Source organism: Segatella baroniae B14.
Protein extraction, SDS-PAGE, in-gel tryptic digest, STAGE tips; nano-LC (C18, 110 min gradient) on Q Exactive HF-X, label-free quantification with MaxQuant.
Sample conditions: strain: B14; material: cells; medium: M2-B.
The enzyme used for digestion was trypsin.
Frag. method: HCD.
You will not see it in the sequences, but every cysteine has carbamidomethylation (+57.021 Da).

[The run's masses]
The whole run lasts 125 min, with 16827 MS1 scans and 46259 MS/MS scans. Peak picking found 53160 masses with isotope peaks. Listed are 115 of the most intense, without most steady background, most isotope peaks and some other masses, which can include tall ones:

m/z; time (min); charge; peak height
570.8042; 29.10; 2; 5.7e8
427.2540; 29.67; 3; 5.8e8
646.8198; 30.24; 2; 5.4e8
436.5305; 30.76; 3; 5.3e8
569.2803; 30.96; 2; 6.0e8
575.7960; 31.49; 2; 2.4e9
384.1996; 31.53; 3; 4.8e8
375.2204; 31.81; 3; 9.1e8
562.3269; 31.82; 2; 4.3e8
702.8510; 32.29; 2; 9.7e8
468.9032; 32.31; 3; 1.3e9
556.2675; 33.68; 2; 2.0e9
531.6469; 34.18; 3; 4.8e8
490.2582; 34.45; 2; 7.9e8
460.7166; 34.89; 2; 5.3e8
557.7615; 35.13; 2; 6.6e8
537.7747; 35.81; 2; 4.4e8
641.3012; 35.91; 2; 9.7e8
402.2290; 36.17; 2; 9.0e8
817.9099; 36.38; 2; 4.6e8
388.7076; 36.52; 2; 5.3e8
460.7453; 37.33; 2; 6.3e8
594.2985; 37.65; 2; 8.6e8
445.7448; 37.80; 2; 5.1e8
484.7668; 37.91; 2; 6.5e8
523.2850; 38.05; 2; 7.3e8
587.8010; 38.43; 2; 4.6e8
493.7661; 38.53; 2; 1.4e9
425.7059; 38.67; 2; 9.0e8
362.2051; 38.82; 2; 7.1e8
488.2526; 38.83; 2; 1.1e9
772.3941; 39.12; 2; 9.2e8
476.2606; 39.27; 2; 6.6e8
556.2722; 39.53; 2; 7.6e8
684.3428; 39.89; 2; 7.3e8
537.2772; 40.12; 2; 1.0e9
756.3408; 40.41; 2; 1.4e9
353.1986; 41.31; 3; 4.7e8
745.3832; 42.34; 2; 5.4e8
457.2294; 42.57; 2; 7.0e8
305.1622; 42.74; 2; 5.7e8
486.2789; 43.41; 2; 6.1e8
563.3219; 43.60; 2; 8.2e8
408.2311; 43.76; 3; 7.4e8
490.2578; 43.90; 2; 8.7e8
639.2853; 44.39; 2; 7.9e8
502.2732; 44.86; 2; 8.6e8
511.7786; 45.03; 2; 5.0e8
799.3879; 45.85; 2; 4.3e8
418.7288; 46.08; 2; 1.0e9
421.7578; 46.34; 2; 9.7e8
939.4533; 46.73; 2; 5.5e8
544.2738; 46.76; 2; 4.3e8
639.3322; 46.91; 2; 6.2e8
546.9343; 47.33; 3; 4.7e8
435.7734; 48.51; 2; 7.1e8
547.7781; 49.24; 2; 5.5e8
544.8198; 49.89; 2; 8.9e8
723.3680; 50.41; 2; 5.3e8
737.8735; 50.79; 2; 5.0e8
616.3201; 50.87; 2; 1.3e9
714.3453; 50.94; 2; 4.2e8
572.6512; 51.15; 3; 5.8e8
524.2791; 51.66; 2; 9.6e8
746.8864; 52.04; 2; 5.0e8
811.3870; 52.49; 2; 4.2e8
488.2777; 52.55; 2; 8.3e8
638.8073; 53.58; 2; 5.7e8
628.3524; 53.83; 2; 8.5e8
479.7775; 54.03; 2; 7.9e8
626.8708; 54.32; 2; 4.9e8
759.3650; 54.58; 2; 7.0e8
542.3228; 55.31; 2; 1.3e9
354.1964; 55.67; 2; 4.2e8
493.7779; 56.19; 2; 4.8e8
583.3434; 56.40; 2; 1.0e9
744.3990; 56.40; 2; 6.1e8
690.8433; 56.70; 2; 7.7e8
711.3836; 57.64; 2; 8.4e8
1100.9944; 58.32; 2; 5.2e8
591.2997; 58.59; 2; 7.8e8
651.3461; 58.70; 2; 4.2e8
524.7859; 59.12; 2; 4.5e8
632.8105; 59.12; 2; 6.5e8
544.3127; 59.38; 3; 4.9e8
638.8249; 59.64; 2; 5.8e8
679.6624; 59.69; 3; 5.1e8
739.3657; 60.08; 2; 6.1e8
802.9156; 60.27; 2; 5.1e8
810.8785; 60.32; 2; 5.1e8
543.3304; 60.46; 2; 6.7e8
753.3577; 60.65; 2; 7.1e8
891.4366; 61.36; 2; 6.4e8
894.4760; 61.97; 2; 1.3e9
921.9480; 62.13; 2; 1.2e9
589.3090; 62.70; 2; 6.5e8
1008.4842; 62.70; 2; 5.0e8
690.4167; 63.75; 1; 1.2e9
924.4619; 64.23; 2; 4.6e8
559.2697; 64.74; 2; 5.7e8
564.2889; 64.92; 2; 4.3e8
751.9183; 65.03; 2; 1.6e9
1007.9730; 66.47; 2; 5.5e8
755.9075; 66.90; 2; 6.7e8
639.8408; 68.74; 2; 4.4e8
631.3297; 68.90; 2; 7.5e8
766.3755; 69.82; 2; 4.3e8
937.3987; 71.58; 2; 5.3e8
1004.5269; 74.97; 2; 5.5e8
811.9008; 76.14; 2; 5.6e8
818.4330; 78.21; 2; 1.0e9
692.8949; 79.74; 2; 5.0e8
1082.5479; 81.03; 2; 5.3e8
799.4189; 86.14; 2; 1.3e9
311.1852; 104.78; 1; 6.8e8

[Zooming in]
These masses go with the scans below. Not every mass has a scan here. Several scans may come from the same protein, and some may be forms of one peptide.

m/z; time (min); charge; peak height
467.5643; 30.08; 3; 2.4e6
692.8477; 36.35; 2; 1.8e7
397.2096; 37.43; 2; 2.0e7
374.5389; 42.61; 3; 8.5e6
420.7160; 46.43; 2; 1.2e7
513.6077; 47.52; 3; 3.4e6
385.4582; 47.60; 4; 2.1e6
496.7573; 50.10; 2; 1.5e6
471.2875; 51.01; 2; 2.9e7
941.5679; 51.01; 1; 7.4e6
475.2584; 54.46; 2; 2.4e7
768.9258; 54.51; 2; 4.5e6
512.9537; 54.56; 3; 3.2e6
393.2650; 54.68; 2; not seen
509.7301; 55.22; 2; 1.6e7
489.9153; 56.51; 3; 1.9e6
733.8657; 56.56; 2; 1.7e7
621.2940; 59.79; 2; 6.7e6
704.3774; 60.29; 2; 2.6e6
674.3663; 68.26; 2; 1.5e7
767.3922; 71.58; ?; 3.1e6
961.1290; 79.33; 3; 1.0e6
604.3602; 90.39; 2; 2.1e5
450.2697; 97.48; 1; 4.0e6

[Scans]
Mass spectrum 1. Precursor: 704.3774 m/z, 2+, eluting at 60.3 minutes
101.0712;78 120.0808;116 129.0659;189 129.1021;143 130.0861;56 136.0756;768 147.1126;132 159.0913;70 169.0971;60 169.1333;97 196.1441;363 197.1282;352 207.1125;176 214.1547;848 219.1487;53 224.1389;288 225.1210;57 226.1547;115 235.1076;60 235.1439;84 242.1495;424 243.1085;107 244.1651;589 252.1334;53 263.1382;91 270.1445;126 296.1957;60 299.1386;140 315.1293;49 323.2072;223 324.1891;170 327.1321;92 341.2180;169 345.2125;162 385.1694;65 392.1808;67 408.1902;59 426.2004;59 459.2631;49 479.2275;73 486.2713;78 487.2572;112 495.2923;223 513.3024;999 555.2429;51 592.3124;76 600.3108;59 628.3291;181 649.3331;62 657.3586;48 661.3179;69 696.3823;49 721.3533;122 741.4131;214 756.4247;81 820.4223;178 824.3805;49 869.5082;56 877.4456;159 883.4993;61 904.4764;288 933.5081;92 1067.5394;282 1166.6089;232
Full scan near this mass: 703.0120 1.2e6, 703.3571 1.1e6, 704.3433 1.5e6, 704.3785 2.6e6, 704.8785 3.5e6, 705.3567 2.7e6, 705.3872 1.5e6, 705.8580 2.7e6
Peak annotations:
101.0712: a1
129.1021: y1-H2O
130.0861: y1-NH3
136.0756: imm Y
147.1126: y1
169.0971: int. PA
214.1547: a2
224.1389: b2-H2O
225.1210: b2-NH3
226.1547: y2-H2O
235.1439: int. VY-CO
242.1495: b2
244.1651: y2
252.1334: int. PAT-H2O
263.1382: int. VY
270.1445: int. PAT
299.1386: int. YY-CO
323.2072: b3-H2O
324.1891: b3-NH3
327.1321: int. YY
341.2180: b3
345.2125: y3
385.1694: int. DPAT
392.1808: int. YID
426.2004: int. VYY
486.2713: b4-H2O
487.2572: b4-NH3
495.2923: y5-H2O
513.3024: y5
555.2429: int. YYID
628.3291: y6
649.3331: b5-H2O
741.4131: y7
877.4456: b7-H2O
904.4764: y8
1067.5394: y9
1166.6089: y10
Likeliest peptide: QIVYYIDPATPK, 99%
From: Uncharacterized protein (PBR_2486, D8DZC6, Segatella baroniae)
Likely also present: AYNQLVELAM[Oxidation]NK, 2+, precursor 705.36. Ions: b2 235.1076, y3 408.1902, y4 479.2275, y5 592.3124, y6 721.3533, y7 820.4223, y8 933.5081

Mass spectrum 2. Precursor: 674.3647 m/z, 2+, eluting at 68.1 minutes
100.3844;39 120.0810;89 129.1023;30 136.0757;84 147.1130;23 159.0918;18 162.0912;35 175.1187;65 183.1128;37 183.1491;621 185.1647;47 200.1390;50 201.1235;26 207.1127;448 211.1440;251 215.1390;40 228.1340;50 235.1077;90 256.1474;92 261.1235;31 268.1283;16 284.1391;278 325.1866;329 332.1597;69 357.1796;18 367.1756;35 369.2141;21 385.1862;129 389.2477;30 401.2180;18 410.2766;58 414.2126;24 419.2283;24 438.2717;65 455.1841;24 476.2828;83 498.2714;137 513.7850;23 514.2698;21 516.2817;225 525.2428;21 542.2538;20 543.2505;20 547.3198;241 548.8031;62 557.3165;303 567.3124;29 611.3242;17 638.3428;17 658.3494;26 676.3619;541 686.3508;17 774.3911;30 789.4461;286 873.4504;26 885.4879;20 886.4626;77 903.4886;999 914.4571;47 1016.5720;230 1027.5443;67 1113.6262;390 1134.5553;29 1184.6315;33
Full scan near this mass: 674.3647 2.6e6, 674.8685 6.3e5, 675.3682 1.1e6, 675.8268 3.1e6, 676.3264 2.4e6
Peak annotations:
120.0810: imm F
175.1187: y1
183.1491: int. PI-CO
200.1390: int. IN-CO
207.1127: a2
211.1440: int. PI
215.1390: int. TL
228.1340: int. IN
235.1077: b2
325.1866: int. PIN
332.1597: b3
357.1796: int. NIE
389.2477: y3
438.2717: int. PINI
476.2828: y4
547.3198: y5
548.8031: y10-NH3++
557.3165: y10++
567.3124: int. PINIE
658.3494: y6-H2O
676.3619: y6
789.4461: y7
886.4626: y8-NH3
903.4886: y8
1016.5720: y9
1113.6262: y10
Likeliest peptide: SFPINIEASTLR, 99%
From: Uncharacterized protein (PBR_2486, D8DZC6, Segatella baroniae)

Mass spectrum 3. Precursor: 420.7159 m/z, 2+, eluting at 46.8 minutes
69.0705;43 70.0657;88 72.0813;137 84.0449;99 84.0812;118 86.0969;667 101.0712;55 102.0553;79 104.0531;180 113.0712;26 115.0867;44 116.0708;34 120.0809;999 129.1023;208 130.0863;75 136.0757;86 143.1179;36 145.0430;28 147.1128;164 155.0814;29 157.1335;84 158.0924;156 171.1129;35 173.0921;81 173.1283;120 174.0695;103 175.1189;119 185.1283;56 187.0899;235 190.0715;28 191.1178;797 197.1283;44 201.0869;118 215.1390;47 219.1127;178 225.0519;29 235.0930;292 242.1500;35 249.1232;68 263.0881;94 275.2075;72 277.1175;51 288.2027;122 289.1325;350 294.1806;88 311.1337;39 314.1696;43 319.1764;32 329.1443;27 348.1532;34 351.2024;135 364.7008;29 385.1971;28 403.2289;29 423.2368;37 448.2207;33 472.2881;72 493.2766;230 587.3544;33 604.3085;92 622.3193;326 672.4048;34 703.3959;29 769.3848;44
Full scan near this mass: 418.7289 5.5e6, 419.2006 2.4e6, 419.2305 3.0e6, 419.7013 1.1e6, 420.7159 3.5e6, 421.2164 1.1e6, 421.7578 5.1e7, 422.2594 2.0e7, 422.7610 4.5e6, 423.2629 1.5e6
Peak annotations:
84.0449: imm E-H2O
84.0812: imm K-NH3
102.0553: imm E
120.0809: imm F
129.1023: y1-H2O
130.0863: y1-NH3
147.1128: y1
173.0921: int. EA-CO
191.1178: a2
201.0869: int. EA
219.1127: b2
249.1232: int. FE-CO
277.1175: int. FE
294.1806: y2
329.1443: int. EAAG
348.1532: b3
351.2024: y3
385.1971: y7++
493.2766: y5
604.3085: y6-H2O
622.3193: y6
769.3848: y7
Likeliest peptide: AFEAAGFK, 99%
From: Uncharacterized protein (PBR_2486, D8DZC6, Segatella baroniae)

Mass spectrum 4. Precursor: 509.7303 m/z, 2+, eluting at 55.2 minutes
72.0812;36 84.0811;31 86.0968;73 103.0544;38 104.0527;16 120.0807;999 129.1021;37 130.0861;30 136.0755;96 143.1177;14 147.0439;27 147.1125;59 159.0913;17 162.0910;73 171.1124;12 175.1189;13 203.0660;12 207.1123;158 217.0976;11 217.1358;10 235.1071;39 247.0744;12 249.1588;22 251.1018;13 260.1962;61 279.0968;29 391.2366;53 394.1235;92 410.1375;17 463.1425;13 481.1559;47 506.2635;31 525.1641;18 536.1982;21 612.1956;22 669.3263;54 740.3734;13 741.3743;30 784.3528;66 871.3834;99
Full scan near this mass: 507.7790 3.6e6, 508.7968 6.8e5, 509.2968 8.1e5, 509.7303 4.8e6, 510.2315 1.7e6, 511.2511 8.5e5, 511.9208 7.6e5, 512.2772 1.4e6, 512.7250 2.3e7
Peak annotations:
84.0811: imm K-NH3
86.0968: imm L/I
104.0527: imm M
120.0807: imm F
129.1021: y1-H2O
130.0861: y1-NH3
136.0755: imm Y
147.1125: y1
203.0660: int. SD
207.1123: a2
217.0976: b2-H2O
235.1071: b2
247.0744: int. DM
251.1018: int. DY-CO
260.1962: y2
279.0968: int. DY
391.2366: y3
394.1235: int. DYD
410.1375: int. YDM
481.1559: int. SDYD
506.2635: y4
525.1641: int. DYDM
669.3263: y5
784.3528: y6
871.3834: y7
Likeliest peptide: FSDYDMLK, 99%
From: Uncharacterized protein (PBR_2486, D8DZC6, Segatella baroniae)

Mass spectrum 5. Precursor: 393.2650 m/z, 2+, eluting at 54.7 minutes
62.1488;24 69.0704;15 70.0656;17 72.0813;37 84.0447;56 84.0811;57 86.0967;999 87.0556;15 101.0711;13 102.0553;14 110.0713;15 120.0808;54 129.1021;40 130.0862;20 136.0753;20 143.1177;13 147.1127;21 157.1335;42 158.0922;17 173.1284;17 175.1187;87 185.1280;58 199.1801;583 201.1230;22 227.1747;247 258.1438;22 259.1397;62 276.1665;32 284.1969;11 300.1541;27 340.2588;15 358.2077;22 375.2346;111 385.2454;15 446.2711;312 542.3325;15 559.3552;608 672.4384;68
Peak annotations:
72.0813: imm V
86.0967: imm L/I
157.1335: int. LA-CO
158.0922: y1-NH3
173.1284: int. VT-CO
175.1187: y1
185.1280: int. LA
199.1801: a2
201.1230: int. VT
227.1747: b2
259.1397: y2-NH3
276.1665: y2
284.1969: int. LAV
340.2588: b3
358.2077: y3-NH3
375.2346: y3
385.2454: int. LAVT
446.2711: y4
542.3325: y5-NH3
559.3552: y5
672.4384: y6
Likeliest peptide: LLLAVTR, 99%
From: Uncharacterized protein (PBR_2486, D8DZC6, Segatella baroniae)

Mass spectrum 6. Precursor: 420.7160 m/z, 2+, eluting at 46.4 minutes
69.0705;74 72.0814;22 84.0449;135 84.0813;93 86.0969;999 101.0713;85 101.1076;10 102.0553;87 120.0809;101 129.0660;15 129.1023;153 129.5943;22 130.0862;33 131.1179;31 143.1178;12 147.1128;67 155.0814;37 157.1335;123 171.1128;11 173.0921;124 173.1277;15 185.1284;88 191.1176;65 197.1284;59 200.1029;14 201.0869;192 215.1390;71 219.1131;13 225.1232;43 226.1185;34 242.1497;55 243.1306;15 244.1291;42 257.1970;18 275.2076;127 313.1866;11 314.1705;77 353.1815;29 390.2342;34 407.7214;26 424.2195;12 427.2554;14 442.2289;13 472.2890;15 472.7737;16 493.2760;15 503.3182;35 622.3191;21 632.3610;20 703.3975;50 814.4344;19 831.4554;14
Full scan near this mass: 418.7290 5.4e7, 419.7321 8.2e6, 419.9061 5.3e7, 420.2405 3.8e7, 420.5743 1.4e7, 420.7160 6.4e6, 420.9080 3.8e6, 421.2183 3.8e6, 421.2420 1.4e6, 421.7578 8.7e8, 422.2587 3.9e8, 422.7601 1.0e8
Same precursor as scan 3 and at about the same time. Shared peaks include that scan's b2, y1, y5 and y6.
Peak annotations:
84.0449: imm E-H2O
84.0813: imm K-NH3
101.1076: imm K
102.0553: imm E
120.0809: imm F
129.1023: y1-H2O
130.0862: y1-NH3
147.1128: y1
191.1176: a2
219.1131: b2
493.2760: y5
622.3191: y6
Likeliest peptide: AFEAAGFK, 90%
From: Uncharacterized protein (PBR_2486, D8DZC6, Segatella baroniae)
Likely also present: IAELQAELDKK, 3+, precursor 419.91. Ions: b2 185.1284, y2 275.2076, b3 314.1705, y3 390.2342, b4 427.2554, y4 503.3182, y5 632.3610, y6 703.3975, y7 831.4554

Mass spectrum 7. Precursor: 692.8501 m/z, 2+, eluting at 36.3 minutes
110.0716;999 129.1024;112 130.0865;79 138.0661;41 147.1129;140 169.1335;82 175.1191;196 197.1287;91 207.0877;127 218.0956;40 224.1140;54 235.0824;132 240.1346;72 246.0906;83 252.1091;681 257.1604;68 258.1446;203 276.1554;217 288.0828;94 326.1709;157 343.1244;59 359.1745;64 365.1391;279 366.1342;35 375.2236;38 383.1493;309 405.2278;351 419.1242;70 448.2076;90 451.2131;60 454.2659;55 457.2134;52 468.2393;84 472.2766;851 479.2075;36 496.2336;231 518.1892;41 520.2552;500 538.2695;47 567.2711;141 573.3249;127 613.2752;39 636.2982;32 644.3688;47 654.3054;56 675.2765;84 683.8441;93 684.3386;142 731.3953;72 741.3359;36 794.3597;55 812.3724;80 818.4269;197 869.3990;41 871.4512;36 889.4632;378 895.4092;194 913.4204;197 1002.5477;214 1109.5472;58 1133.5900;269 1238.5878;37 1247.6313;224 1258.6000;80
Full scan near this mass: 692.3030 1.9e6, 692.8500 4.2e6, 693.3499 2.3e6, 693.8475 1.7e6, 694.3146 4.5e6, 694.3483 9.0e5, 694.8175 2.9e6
Peak annotations:
110.0716: imm H
129.1024: y1-H2O
130.0865: y1-NH3
147.1129: y1
169.1335: int. PV-CO
197.1287: int. PV
218.0956: int. NM-CO
224.1140: a2
235.0824: b2-NH3
246.0906: int. NM
252.1091: b2
258.1446: y2-H2O
276.1554: y2
326.1709: int. PVE
359.1745: int. NMI
365.1391: b3-H2O
375.2236: y3
383.1493: b3
448.2076: b9-H2O++
454.2659: y4-H2O
457.2134: b9++
468.2393: a4
472.2766: y4
479.2075: b4-NH3
496.2336: b4
567.2711: b5
573.3249: y5
636.2982: b6-H2O
654.3054: b6
683.8441: prec-H2O++
684.3386: prec-NH3++
731.3953: y7
741.3359: b7
794.3597: b8-H2O
812.3724: b8
818.4269: y8
871.4512: y9-H2O
889.4632: y9
895.4092: b9-H2O
913.4204: b9
1002.5477: y10
1109.5472: b11
1133.5900: y11
1238.5878: b12
1247.6313: y12
Likeliest peptide: HNMIASSATPVEK, 99%
From: Uncharacterized protein (PBR_2486, D8DZC6, Segatella baroniae)

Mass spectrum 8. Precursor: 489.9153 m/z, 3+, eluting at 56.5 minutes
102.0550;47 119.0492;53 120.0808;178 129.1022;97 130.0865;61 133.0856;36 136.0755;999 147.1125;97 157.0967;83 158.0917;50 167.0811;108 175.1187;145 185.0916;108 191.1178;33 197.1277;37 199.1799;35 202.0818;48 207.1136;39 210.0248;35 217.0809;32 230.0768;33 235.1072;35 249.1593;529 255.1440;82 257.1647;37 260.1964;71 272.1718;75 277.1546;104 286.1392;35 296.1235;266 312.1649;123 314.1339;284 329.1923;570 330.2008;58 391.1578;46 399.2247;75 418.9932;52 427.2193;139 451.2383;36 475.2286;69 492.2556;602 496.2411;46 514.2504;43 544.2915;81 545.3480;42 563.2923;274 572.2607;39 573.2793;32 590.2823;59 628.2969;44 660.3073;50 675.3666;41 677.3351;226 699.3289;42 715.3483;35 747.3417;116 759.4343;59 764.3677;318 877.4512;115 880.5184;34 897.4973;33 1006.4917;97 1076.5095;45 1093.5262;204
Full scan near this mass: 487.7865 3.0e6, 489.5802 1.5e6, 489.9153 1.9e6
Peak annotations:
102.0550: imm E
136.0755: imm Y
157.0967: int. PS-CO
158.0917: y1-NH3
167.0811: int. PS-H2O
175.1187: y1
185.0916: int. PS
202.0818: int. SN
207.1136: int. AY-CO
217.0809: int. SE
235.1072: int. AY
249.1593: a2
255.1440: y2-NH3
272.1718: y2
277.1546: b2
296.1235: int. PSE-H2O
312.1649: y3-NH3
314.1339: int. PSE
329.1923: y3
427.2193: int. LPSE
475.2286: y4-NH3
492.2556: y4
514.2504: int. PSEIS
563.2923: y5
590.2823: b5
628.2969: int. PSEISN
660.3073: y6-NH3
677.3351: y6
747.3417: y7-NH3
764.3677: y7
877.4512: y8
1006.4917: y9
1093.5262: y10
Likeliest peptide: YLPSEISNAYGPR at M+1, 99%
From: Uncharacterized protein (PBR_2486, D8DZC6, Segatella baroniae)

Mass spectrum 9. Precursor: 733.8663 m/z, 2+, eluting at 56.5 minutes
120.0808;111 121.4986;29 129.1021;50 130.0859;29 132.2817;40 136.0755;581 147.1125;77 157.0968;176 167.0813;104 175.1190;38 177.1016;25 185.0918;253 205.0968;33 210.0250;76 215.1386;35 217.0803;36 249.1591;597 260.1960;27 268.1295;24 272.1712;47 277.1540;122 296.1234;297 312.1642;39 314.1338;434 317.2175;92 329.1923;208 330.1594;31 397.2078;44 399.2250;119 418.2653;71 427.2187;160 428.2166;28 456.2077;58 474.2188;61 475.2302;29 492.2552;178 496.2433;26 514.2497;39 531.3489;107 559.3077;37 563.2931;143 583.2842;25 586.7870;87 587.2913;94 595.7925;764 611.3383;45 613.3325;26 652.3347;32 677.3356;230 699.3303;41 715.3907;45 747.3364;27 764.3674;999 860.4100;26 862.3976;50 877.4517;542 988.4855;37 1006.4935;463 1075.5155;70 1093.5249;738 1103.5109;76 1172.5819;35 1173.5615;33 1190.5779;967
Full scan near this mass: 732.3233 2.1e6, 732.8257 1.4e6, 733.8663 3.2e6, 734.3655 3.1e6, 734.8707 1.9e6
Peak annotations:
136.0755: imm Y
157.0968: int. PS-CO
167.0813: int. PS-H2O
175.1190: y1
185.0918: int. PS
217.0803: int. SE
249.1591: a2
272.1712: y2
277.1540: b2
296.1234: int. PSE-H2O
312.1642: y3-NH3
314.1338: int. PSE
329.1923: y3
427.2187: int. LPSE
475.2302: y4-NH3
492.2552: y4
514.2497: int. PSEIS
563.2931: y5
586.7870: y11-H2O++
587.2913: y11-H2O++ 13C
595.7925: y11++
652.3347: y12++
677.3356: y6
747.3364: y7-NH3
764.3674: y7
877.4517: y8
988.4855: y9-H2O
1006.4935: y9
1075.5155: y10-H2O
1093.5249: y10
1173.5615: y11-NH3
1190.5779: y11
Likeliest peptide: YLPSEISNAYGPR, 99%
From: Uncharacterized protein (PBR_2486, D8DZC6, Segatella baroniae)

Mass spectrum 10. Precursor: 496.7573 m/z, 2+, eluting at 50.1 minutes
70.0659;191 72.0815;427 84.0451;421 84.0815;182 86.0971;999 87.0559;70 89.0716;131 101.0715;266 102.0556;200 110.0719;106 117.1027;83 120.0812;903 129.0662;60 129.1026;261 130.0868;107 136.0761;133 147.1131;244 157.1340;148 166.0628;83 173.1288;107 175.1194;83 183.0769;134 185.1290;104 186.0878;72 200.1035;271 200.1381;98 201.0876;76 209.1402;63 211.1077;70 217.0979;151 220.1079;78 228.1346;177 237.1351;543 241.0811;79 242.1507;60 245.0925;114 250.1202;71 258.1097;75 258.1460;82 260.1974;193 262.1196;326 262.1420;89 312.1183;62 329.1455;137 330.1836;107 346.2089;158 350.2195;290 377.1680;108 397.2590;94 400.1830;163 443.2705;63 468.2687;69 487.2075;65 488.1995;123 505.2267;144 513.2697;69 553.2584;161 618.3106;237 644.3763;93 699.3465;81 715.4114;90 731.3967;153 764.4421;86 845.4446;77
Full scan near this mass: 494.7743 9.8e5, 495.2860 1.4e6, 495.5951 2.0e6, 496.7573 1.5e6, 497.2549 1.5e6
Peak annotations:
84.0451: imm Q-NH3
84.0815: imm K-NH3
86.0971: imm L/I
87.0559: imm N
101.0715: imm Q
120.0812: imm F
129.1026: y1-H2O
130.0868: y1-NH3
147.1131: y1
245.0925: b2-NH3
262.1196: b2
262.1420: y2
377.1680: y3
488.1995: y4-NH3
505.2267: y4
618.3106: y5
731.3967: y6
845.4446: y7
Likeliest peptide: FNIIQDDK, 99%
From: Uncharacterized protein (PBR_2486, D8DZC6, Segatella baroniae)
Likely also present: AQEAIQEAANIAQK, 3+, precursor 495.60. Ions: b2 200.1035, b3 329.1455, y3 346.2089, b4 400.1830, b5 513.2697, y6 644.3763, y7 715.4114

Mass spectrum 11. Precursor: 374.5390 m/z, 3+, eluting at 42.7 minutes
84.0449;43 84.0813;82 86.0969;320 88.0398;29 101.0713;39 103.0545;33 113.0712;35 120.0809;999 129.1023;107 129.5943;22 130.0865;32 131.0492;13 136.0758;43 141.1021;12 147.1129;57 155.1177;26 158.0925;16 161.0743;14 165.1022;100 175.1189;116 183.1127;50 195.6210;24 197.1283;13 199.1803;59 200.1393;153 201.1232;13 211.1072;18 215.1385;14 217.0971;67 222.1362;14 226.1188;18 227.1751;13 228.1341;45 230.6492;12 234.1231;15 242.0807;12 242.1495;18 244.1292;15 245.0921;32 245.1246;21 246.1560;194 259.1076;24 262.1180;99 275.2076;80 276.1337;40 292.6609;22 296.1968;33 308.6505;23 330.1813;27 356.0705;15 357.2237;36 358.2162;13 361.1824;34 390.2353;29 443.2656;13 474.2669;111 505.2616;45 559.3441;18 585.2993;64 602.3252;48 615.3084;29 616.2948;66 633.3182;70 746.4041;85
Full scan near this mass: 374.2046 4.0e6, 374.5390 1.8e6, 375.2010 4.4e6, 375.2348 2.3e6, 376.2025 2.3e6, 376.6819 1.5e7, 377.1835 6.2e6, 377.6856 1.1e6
Peak annotations:
84.0449: imm Q-NH3
84.0813: imm K-NH3
86.0969: imm L/I
88.0398: imm D
101.0713: imm Q
120.0809: imm F
129.1023: y1-H2O
129.5943: y2-NH3++
130.0865: y1-NH3
147.1129: y1
195.6210: y3++
199.1803: int. II-CO
200.1393: int. NI-CO
227.1751: int. II
228.1341: int. NI
234.1231: a2
242.1495: int. IQ
244.1292: y4-H2O++
245.0921: b2-NH3
262.1180: b2
275.2076: y2
308.6505: y5-NH3++
390.2353: y3
505.2616: y4
615.3084: y5-H2O
616.2948: y5-NH3
633.3182: y5
746.4041: y6
Likeliest peptide: FNIIQDDKK at M+1, 99%
From: Uncharacterized protein (PBR_2486, D8DZC6, Segatella baroniae)

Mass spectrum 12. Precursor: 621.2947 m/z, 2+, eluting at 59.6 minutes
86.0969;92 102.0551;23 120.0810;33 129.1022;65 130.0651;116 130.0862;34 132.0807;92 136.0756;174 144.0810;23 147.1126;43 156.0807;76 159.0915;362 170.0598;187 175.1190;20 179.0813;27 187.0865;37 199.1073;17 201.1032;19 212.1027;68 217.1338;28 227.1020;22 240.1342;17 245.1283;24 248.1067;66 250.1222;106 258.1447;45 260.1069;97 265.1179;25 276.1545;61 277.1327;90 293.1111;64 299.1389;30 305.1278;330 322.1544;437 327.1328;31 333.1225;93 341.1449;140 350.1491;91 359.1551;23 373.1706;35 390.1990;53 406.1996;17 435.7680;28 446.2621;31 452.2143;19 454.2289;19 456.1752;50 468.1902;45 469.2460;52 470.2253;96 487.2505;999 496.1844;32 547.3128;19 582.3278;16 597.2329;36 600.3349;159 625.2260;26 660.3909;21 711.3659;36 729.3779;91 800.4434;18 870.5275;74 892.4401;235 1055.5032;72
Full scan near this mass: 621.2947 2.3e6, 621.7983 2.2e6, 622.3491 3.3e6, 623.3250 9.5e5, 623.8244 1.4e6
Peak annotations:
86.0969: imm L/I
102.0551: imm E
129.1022: y1-H2O
130.0862: y1-NH3
136.0756: imm Y
147.1126: y1
159.0915: imm W
212.1027: int. PN
258.1447: y2-H2O
265.1179: int. YE-CO
276.1545: y2
293.1111: int. YE
299.1389: int. YY-CO
322.1544: a2
327.1328: int. YY
341.1449: int. PNE
350.1491: b2
373.1706: y3-NH3
390.1990: y3
406.1996: int. YEI
454.2289: int. EIPN
456.1752: int. YYE
470.2253: y4-NH3
487.2505: y4
582.3278: y5-H2O
600.3349: y5
711.3659: y6-H2O
729.3779: y6
892.4401: y7
1055.5032: y8
Likeliest peptide: WYYEIPNEK, 99%
From: Uncharacterized protein (PBR_2486, D8DZC6, Segatella baroniae)

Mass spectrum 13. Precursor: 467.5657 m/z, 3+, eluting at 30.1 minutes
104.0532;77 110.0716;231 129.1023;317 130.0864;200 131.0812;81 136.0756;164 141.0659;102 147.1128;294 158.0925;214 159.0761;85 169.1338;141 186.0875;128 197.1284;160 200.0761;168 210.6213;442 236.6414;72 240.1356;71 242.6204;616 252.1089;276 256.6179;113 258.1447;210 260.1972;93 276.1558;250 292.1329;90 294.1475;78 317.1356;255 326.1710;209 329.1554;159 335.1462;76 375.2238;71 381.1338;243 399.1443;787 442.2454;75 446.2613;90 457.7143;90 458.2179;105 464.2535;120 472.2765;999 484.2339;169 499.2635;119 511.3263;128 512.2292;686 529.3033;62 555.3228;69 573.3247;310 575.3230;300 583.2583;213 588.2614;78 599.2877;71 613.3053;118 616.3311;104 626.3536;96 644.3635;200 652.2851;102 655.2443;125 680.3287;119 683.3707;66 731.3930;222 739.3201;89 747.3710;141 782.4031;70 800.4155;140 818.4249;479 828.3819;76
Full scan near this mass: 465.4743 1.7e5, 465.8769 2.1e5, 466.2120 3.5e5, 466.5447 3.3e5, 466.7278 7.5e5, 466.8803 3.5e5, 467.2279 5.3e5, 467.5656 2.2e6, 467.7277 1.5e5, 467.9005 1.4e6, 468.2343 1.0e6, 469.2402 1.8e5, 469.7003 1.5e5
Against scan 7, this peptide measures about 15.99 Da heavier. Recurring here: scan 7's b2, y1, y2, y3, y4, y5, y7 and y8. Shifted by that mass: scan 7's b3 to 399.1443, b4 to 512.2292.
Peak annotations:
104.0532: imm M
110.0716: imm H
129.1023: y1-H2O
130.0864: y1-NH3
131.0812: int. AS-CO
141.0659: int. AS-H2O
147.1128: y1
159.0761: int. AS
169.1338: int. PV-CO
197.1284: int. PV
200.0761: b3++
236.6414: y4++
252.1089: b2
256.6179: b4++
258.1447: y2-H2O
276.1558: y2
292.1329: b5++
326.1710: int. PVE
335.1462: b3-CH4SO
375.2238: y3
381.1338: b3-H2O
399.1443: b3
472.2765: y4
484.2339: a4
512.2292: b4
573.3247: y5
626.3536: y6-H2O
644.3635: y6
652.2851: b6-H2O
731.3930: y7
739.3201: b7-H2O
800.4155: y8-H2O
818.4249: y8
Likeliest peptide: HNM[Oxidation]IASSATPVEK, 99%
From: Uncharacterized protein (PBR_2486, D8DZC6, Segatella baroniae)
Likely also present: RGDIGNTSAM[Oxidation]YAK, 3+, precursor 467.23. Ions: b3 329.1554, b5 499.2635, y5 599.2877, b6 613.3053

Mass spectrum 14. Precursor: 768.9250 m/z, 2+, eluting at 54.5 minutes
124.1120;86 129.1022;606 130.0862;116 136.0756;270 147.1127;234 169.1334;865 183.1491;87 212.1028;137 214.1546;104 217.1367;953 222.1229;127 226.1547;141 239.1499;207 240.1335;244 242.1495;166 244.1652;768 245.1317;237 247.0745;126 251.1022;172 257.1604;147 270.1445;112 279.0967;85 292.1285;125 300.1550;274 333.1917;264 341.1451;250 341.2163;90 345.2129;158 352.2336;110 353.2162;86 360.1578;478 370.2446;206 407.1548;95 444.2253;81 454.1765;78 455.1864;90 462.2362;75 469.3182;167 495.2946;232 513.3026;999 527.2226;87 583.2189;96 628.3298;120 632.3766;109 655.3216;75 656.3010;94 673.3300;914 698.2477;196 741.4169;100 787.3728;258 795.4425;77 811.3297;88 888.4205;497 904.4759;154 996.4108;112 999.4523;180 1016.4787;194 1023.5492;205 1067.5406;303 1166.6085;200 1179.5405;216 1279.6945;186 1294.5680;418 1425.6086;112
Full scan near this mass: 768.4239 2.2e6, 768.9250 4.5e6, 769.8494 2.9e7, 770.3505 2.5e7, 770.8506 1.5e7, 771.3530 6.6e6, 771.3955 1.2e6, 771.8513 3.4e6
Peak annotations:
129.1022: y1-H2O
130.0862: y1-NH3
136.0756: imm Y
147.1127: y1
226.1547: y2-H2O
239.1499: b2-H2O
240.1335: b2-NH3
244.1652: y2
257.1604: b2
270.1445: int. PAT
341.2163: int. QIV
345.2129: y3
352.2336: b3-H2O
353.2162: b3-NH3
370.2446: b3
444.2253: y8-NH3++
469.3182: b4
495.2946: y5-H2O
513.3026: y5
628.3298: y6
632.3766: b5
741.4169: y7
795.4425: b6
904.4759: y8
1023.5492: b8
1067.5406: y9
1166.6085: y10
1279.6945: y11
Likeliest peptide: KQIVYYIDPATPK at M+1, 99%
From: Uncharacterized protein (PBR_2486, D8DZC6, Segatella baroniae)

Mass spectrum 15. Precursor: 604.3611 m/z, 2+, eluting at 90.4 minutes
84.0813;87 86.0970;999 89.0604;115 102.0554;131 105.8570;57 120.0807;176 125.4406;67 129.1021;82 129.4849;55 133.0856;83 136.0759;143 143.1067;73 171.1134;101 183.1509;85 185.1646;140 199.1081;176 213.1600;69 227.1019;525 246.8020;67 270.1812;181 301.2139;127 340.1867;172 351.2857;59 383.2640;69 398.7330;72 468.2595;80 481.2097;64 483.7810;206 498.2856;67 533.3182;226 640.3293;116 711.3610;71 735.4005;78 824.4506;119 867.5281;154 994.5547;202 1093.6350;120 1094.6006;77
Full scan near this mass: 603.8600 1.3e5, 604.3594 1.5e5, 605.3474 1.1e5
Peak annotations: nothing assigned
Likeliest peptide: unknown

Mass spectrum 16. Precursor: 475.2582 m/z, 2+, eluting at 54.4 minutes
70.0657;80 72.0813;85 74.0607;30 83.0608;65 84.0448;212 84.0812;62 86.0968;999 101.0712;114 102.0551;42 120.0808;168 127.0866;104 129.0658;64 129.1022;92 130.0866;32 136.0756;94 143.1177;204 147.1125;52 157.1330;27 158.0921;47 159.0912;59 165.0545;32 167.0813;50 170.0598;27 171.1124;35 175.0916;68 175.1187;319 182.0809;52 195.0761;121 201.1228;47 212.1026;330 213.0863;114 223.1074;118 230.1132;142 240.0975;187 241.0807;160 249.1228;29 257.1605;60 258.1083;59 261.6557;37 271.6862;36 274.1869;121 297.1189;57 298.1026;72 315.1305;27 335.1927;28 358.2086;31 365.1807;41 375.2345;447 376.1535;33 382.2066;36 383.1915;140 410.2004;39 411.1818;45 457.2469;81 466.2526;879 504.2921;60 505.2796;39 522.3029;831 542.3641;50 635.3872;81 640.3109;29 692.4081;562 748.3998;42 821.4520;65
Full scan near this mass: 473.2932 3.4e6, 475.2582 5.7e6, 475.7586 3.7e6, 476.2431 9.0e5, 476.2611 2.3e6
Peak annotations:
72.0813: imm V
74.0607: imm T
84.0448: imm E-H2O
86.0968: imm L/I
101.0712: a1
102.0551: imm E
120.0808: imm F
143.1177: int. GL-CO
158.0921: y1-NH3
171.1124: int. GL
175.1187: y1
201.1228: int. TV
230.1132: a2
240.0975: b2-H2O
241.0807: b2-NH3
249.1228: int. FT
257.1605: y2-NH3
258.1083: b2
261.6557: y4++
274.1869: y2
297.1189: b3-H2O
298.1026: b3-NH3
315.1305: b3
358.2086: y3-NH3
375.2345: y3
410.2004: b4-H2O
466.2526: prec-H2O++
504.2921: y4-H2O
505.2796: y4-NH3
522.3029: y4
635.3872: y5
692.4081: y6
821.4520: y7
Likeliest peptide: QEGLFTVR, 99%
From: Uncharacterized protein (PBR_2486, D8DZC6, Segatella baroniae)

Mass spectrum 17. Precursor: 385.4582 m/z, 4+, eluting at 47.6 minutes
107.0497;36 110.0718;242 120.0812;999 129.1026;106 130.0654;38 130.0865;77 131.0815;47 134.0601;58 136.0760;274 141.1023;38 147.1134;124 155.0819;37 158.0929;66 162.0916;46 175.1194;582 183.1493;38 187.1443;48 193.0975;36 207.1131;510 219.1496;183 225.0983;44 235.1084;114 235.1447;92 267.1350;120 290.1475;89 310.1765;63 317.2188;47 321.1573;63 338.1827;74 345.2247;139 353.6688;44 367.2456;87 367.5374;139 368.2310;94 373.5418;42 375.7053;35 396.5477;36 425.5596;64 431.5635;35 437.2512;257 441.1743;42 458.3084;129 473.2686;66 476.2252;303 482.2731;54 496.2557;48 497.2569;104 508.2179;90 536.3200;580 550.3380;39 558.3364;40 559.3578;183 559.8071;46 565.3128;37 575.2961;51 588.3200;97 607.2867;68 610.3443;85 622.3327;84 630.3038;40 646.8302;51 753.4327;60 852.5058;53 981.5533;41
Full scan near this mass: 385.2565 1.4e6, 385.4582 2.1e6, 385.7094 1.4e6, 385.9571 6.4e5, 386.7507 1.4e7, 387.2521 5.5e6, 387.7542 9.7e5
Peak annotations:
110.0718: imm H
120.0812: imm F
158.0929: y1-NH3
175.1194: y1
219.1496: a2
345.2247: y3
373.5418: y10+++
431.5635: y12+++
441.1743: int. SSHE
458.3084: y4
482.2731: y9-H2O++
559.3578: y5
559.8071: y10++
753.4327: y7
852.5058: y8
981.5533: y9
Likeliest peptide: FVSSHEVGHTLGLR, 99%
From: Uncharacterized protein (PBR_2486, D8DZC6, Segatella baroniae)

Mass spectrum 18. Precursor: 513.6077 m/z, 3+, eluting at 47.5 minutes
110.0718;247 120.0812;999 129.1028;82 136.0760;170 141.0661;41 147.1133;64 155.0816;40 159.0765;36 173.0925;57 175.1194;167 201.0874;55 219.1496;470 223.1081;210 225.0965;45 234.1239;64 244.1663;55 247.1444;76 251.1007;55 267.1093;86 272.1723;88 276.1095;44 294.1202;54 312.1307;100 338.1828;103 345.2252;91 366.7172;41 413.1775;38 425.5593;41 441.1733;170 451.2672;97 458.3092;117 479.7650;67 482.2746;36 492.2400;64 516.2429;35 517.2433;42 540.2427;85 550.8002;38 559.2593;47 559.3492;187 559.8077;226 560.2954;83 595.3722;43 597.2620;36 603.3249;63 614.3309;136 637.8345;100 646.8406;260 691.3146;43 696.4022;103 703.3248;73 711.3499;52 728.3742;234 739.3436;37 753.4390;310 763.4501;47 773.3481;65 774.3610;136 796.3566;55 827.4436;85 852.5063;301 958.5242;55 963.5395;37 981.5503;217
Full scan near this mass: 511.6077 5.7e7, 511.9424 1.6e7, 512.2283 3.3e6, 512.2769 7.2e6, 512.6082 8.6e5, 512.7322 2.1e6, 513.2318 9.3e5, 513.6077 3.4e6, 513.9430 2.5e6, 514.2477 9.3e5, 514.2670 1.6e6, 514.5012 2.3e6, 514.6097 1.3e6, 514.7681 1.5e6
Same neutral mass as scan 17, in a different charge state and at about the same time. Recurring here: scan 17's y1, y3, y4, y7, y8, y9 and y10++.
Peak annotations:
110.0718: imm H
120.0812: imm F
175.1194: y1
219.1496: a2
225.0965: int. SH
247.1444: b2
267.1093: int. HE
294.1202: int. SSH-H2O
312.1307: int. SSH
345.2252: y3
441.1733: int. SSHE
458.3092: y4
482.2746: y9-H2O++
550.8002: y10-H2O++
559.8077: y10++
603.3249: y11++
637.8345: y12-H2O++
646.8406: y12++
753.4390: y7
852.5063: y8
963.5395: y9-H2O
981.5503: y9
Likeliest peptide: FVSSHEVGHTLGLR, 99%
From: Uncharacterized protein (PBR_2486, D8DZC6, Segatella baroniae)

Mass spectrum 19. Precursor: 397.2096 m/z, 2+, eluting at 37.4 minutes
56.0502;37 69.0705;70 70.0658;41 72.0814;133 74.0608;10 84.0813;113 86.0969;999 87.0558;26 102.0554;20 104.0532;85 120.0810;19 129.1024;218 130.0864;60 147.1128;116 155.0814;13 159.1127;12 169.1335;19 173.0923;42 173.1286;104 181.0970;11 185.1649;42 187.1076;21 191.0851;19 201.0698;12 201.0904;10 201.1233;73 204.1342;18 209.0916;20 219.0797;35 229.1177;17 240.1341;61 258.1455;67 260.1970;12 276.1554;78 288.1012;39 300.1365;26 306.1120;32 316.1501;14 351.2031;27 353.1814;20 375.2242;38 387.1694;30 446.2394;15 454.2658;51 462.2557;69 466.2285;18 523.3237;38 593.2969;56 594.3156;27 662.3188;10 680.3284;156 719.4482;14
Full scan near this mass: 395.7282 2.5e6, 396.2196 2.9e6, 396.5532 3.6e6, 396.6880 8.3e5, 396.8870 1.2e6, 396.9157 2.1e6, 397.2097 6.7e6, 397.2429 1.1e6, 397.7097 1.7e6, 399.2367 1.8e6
Peak annotations:
72.0814: imm V
84.0813: imm K-NH3
86.0969: imm L/I
102.0554: imm E
104.0532: imm M
129.1024: y1-H2O
130.0864: y1-NH3
147.1128: y1
159.1127: int. SV-CO
173.1286: a2
187.1076: int. SV
191.0851: int. SM-CO
201.0698: int. SM-H2O
201.1233: b2
219.0797: int. SM
229.1177: int. VE
258.1455: y2-H2O
276.1554: y2
288.1012: int. SMS-H2O
306.1120: int. SMS
316.1501: int. SVE
375.2242: y3
462.2557: y4
593.2969: y5
662.3188: y6-H2O
680.3284: y6
Likeliest peptide: ISMSVEK, 99%
From: Uncharacterized protein (PBR_2486, D8DZC6, Segatella baroniae)

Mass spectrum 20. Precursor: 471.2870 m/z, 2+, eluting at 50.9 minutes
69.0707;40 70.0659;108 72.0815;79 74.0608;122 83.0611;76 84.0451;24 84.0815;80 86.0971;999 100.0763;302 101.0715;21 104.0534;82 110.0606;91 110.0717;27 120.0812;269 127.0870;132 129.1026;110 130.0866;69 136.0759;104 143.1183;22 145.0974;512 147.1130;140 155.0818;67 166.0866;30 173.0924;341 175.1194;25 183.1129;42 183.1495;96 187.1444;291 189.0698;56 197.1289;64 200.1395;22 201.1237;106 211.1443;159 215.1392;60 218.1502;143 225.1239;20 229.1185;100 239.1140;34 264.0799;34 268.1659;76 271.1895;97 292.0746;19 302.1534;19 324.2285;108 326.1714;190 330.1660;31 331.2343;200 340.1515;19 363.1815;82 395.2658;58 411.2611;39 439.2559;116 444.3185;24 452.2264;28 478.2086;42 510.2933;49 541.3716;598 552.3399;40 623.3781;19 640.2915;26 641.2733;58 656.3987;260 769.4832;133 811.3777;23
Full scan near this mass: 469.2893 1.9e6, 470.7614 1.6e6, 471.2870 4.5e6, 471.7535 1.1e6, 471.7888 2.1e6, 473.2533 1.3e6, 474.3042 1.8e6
Peak annotations:
70.0659: imm P
74.0608: imm T
84.0815: imm K-NH3
86.0971: imm L/I
129.1026: y1-H2O
130.0866: y1-NH3
145.0974: a2
147.1130: y1
155.0818: b2-H2O
173.0924: b2
183.1495: int. PI-CO
187.1444: int. TI-CO
197.1289: int. TI-H2O
200.1395: y2-H2O
201.1237: y2-NH3
211.1443: int. PI
215.1392: int. TI
218.1502: y2
229.1185: int. ID
268.1659: b3-H2O
271.1895: y5++
324.2285: int. PII
326.1714: int. IDP
330.1660: int. TID
331.2343: y3
395.2658: int. PIIA
439.2559: int. IDPI
444.3185: y4
541.3716: y5
656.3987: y6
769.4832: y7
Likeliest peptide: ATIDPIIAK, 99%
From: Uncharacterized protein (PBR_2486, D8DZC6, Segatella baroniae)

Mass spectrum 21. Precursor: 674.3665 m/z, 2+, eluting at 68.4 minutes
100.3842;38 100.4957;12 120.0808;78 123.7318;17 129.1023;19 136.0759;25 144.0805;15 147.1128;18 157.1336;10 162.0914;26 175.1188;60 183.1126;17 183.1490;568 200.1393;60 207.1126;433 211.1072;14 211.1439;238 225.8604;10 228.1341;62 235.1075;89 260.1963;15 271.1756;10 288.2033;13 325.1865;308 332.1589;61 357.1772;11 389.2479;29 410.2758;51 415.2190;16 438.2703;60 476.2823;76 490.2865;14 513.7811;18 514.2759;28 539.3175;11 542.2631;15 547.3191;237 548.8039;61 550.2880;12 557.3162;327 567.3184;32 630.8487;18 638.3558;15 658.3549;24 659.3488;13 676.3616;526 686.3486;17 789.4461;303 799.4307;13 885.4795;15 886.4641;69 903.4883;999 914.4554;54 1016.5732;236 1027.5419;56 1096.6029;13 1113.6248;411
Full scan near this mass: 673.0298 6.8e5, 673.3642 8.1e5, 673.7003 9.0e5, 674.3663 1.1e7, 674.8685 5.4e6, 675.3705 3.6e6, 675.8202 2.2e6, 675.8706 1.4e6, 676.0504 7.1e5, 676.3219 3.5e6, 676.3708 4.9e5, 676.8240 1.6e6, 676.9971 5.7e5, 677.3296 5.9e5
Same precursor as scan 2 and at about the same time. Recurring here: scan 2's y4, y5, y6, y7, y8, y9, y10 and y10++.
Peak annotations:
120.0808: imm F
175.1188: y1
183.1490: int. PI-CO
200.1393: int. IN-CO
207.1126: a2
211.1439: int. PI
228.1341: int. IN
235.1075: b2
271.1756: y2-NH3
288.2033: y2
325.1865: int. PIN
332.1589: b3
357.1772: int. NIE
389.2479: y3
438.2703: int. PINI
476.2823: y4
542.2631: b5-NH3
547.3191: y5
548.8039: y10-NH3++
557.3162: y10++
630.8487: y11++
658.3549: y6-H2O
676.3616: y6
789.4461: y7
885.4795: y8-H2O
886.4641: y8-NH3
903.4883: y8
1016.5732: y9
1096.6029: y10-NH3
1113.6248: y10
Likeliest peptide: SFPINIEASTLR, 99%
From: Uncharacterized protein (PBR_2486, D8DZC6, Segatella baroniae)

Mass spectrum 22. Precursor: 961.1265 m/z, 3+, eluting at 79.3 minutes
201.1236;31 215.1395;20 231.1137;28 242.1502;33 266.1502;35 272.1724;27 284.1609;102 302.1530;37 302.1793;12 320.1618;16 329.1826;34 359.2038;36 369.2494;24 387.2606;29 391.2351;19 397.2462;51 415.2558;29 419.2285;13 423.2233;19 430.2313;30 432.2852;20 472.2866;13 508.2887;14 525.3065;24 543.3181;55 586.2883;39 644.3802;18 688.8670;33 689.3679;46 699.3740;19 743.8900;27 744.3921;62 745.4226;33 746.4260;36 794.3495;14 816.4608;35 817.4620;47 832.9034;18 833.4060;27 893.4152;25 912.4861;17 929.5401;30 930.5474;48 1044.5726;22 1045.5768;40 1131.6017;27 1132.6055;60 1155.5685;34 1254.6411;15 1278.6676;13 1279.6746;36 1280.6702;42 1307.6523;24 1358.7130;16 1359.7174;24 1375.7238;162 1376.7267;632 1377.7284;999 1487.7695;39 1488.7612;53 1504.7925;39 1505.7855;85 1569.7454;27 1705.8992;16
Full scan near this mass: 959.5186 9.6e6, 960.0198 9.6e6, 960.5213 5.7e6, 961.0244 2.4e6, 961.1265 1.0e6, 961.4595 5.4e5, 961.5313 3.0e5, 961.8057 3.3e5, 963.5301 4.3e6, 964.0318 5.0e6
Peak annotations:
231.1137: b2-H2O
302.1530: b3-H2O
320.1618: b3
391.2351: a4
419.2285: b4
423.2233: y3
586.2883: y4
699.3740: y5
912.4861: y7
1155.5685: y9
1254.6411: y10
1569.7454: y13
Likeliest peptide: FTAVPSGFQYNVGEEVNENVIYFEK at M+1, 65% / FTAVPSGFQYN[Deamidated]VGEEVNENVIYFEK, 15%
A deamidated peptide is hard to tell from a heavier isotope of the unmodified one.
From: Uncharacterized protein (PBR_2486, D8DZC6, Segatella baroniae)

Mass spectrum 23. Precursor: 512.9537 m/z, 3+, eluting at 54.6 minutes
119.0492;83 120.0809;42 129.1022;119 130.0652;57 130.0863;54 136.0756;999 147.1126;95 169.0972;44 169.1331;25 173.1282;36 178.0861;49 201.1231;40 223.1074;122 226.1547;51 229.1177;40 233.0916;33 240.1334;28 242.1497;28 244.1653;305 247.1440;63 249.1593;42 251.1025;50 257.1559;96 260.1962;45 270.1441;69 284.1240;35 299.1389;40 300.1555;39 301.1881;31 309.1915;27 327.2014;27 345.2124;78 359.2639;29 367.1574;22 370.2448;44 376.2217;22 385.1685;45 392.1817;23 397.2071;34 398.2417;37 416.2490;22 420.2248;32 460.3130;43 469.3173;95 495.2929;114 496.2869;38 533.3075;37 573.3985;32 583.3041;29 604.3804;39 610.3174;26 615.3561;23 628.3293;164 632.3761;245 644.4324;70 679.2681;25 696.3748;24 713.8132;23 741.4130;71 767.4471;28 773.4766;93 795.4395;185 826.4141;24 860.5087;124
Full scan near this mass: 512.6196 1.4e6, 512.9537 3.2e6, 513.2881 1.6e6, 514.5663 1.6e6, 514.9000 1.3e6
Peak annotations:
120.0809: b2-H2O++
129.1022: y1-H2O
130.0863: y1-NH3
136.0756: imm Y
147.1126: y1
169.0972: int. PA
201.1231: int. ID-CO
226.1547: b4-H2O++
229.1177: int. ID
240.1334: b2-NH3
242.1497: int. QI
244.1653: y2
270.1441: int. PAT
284.1240: int. DPA
327.2014: y3-H2O
345.2124: y3
370.2448: b3
376.2217: int. IVY
385.1685: int. DPAT
392.1817: int. YID
397.2071: int. IDPA
398.2417: y4-H2O
416.2490: y4
469.3173: b4
495.2929: y5-H2O
604.3804: a5
610.3174: y6-H2O
628.3293: y6
632.3761: b5
741.4130: y7
767.4471: a6
795.4395: b6
Likeliest peptide: KQIVYYIDPATPK at M+1, 99%
From: Uncharacterized protein (PBR_2486, D8DZC6, Segatella baroniae)

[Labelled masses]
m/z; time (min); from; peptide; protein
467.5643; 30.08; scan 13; HNM[Oxidation]IASSATPVEK; Uncharacterized protein (D8DZC6)
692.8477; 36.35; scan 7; HNMIASSATPVEK; Uncharacterized protein (D8DZC6)
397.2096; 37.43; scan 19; ISMSVEK; Uncharacterized protein (D8DZC6)
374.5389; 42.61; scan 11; FNIIQDDKK at M+1; Uncharacterized protein (D8DZC6)
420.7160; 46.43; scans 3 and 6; AFEAAGFK; Uncharacterized protein (D8DZC6)
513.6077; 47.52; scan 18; FVSSHEVGHTLGLR; Uncharacterized protein (D8DZC6)
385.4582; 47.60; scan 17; FVSSHEVGHTLGLR; Uncharacterized protein (D8DZC6)
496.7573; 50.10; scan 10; FNIIQDDK; Uncharacterized protein (D8DZC6)
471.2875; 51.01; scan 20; ATIDPIIAK; Uncharacterized protein (D8DZC6)
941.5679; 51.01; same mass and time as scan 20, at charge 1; ATIDPIIAK; Uncharacterized protein (D8DZC6)
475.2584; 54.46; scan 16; QEGLFTVR; Uncharacterized protein (D8DZC6)
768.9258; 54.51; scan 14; KQIVYYIDPATPK at M+1; Uncharacterized protein (D8DZC6)
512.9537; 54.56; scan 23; KQIVYYIDPATPK at M+1; Uncharacterized protein (D8DZC6)
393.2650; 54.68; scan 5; LLLAVTR; Uncharacterized protein (D8DZC6)
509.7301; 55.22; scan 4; FSDYDMLK; Uncharacterized protein (D8DZC6)
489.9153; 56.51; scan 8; YLPSEISNAYGPR at M+1; Uncharacterized protein (D8DZC6)
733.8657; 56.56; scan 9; YLPSEISNAYGPR; Uncharacterized protein (D8DZC6)
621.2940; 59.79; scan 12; WYYEIPNEK; Uncharacterized protein (D8DZC6)
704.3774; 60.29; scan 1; QIVYYIDPATPK; Uncharacterized protein (D8DZC6)
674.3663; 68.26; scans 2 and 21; SFPINIEASTLR; Uncharacterized protein (D8DZC6)
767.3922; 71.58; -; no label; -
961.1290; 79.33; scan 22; FTAVPSGFQYNVGEEVNENVIYFEK at M+1 (uncertain); Uncharacterized protein (D8DZC6)
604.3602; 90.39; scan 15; no label; -
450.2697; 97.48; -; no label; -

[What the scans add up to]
- Scans 1, 2, 3, 4, 5, 6, 7, 8, 9, 10, 11, 12, 13, 14, 16, 17, 18, 19, 20, 21, 22 and 23: 16 peptides of Uncharacterized protein (PBR_2486, D8DZC6, Segatella baroniae). These scans cover residues 75-82, 88-96, 100-131, 154-178, 227-238, 290-297, 325-337, 353-360, 386-398 and 453-479 of its 835 residues.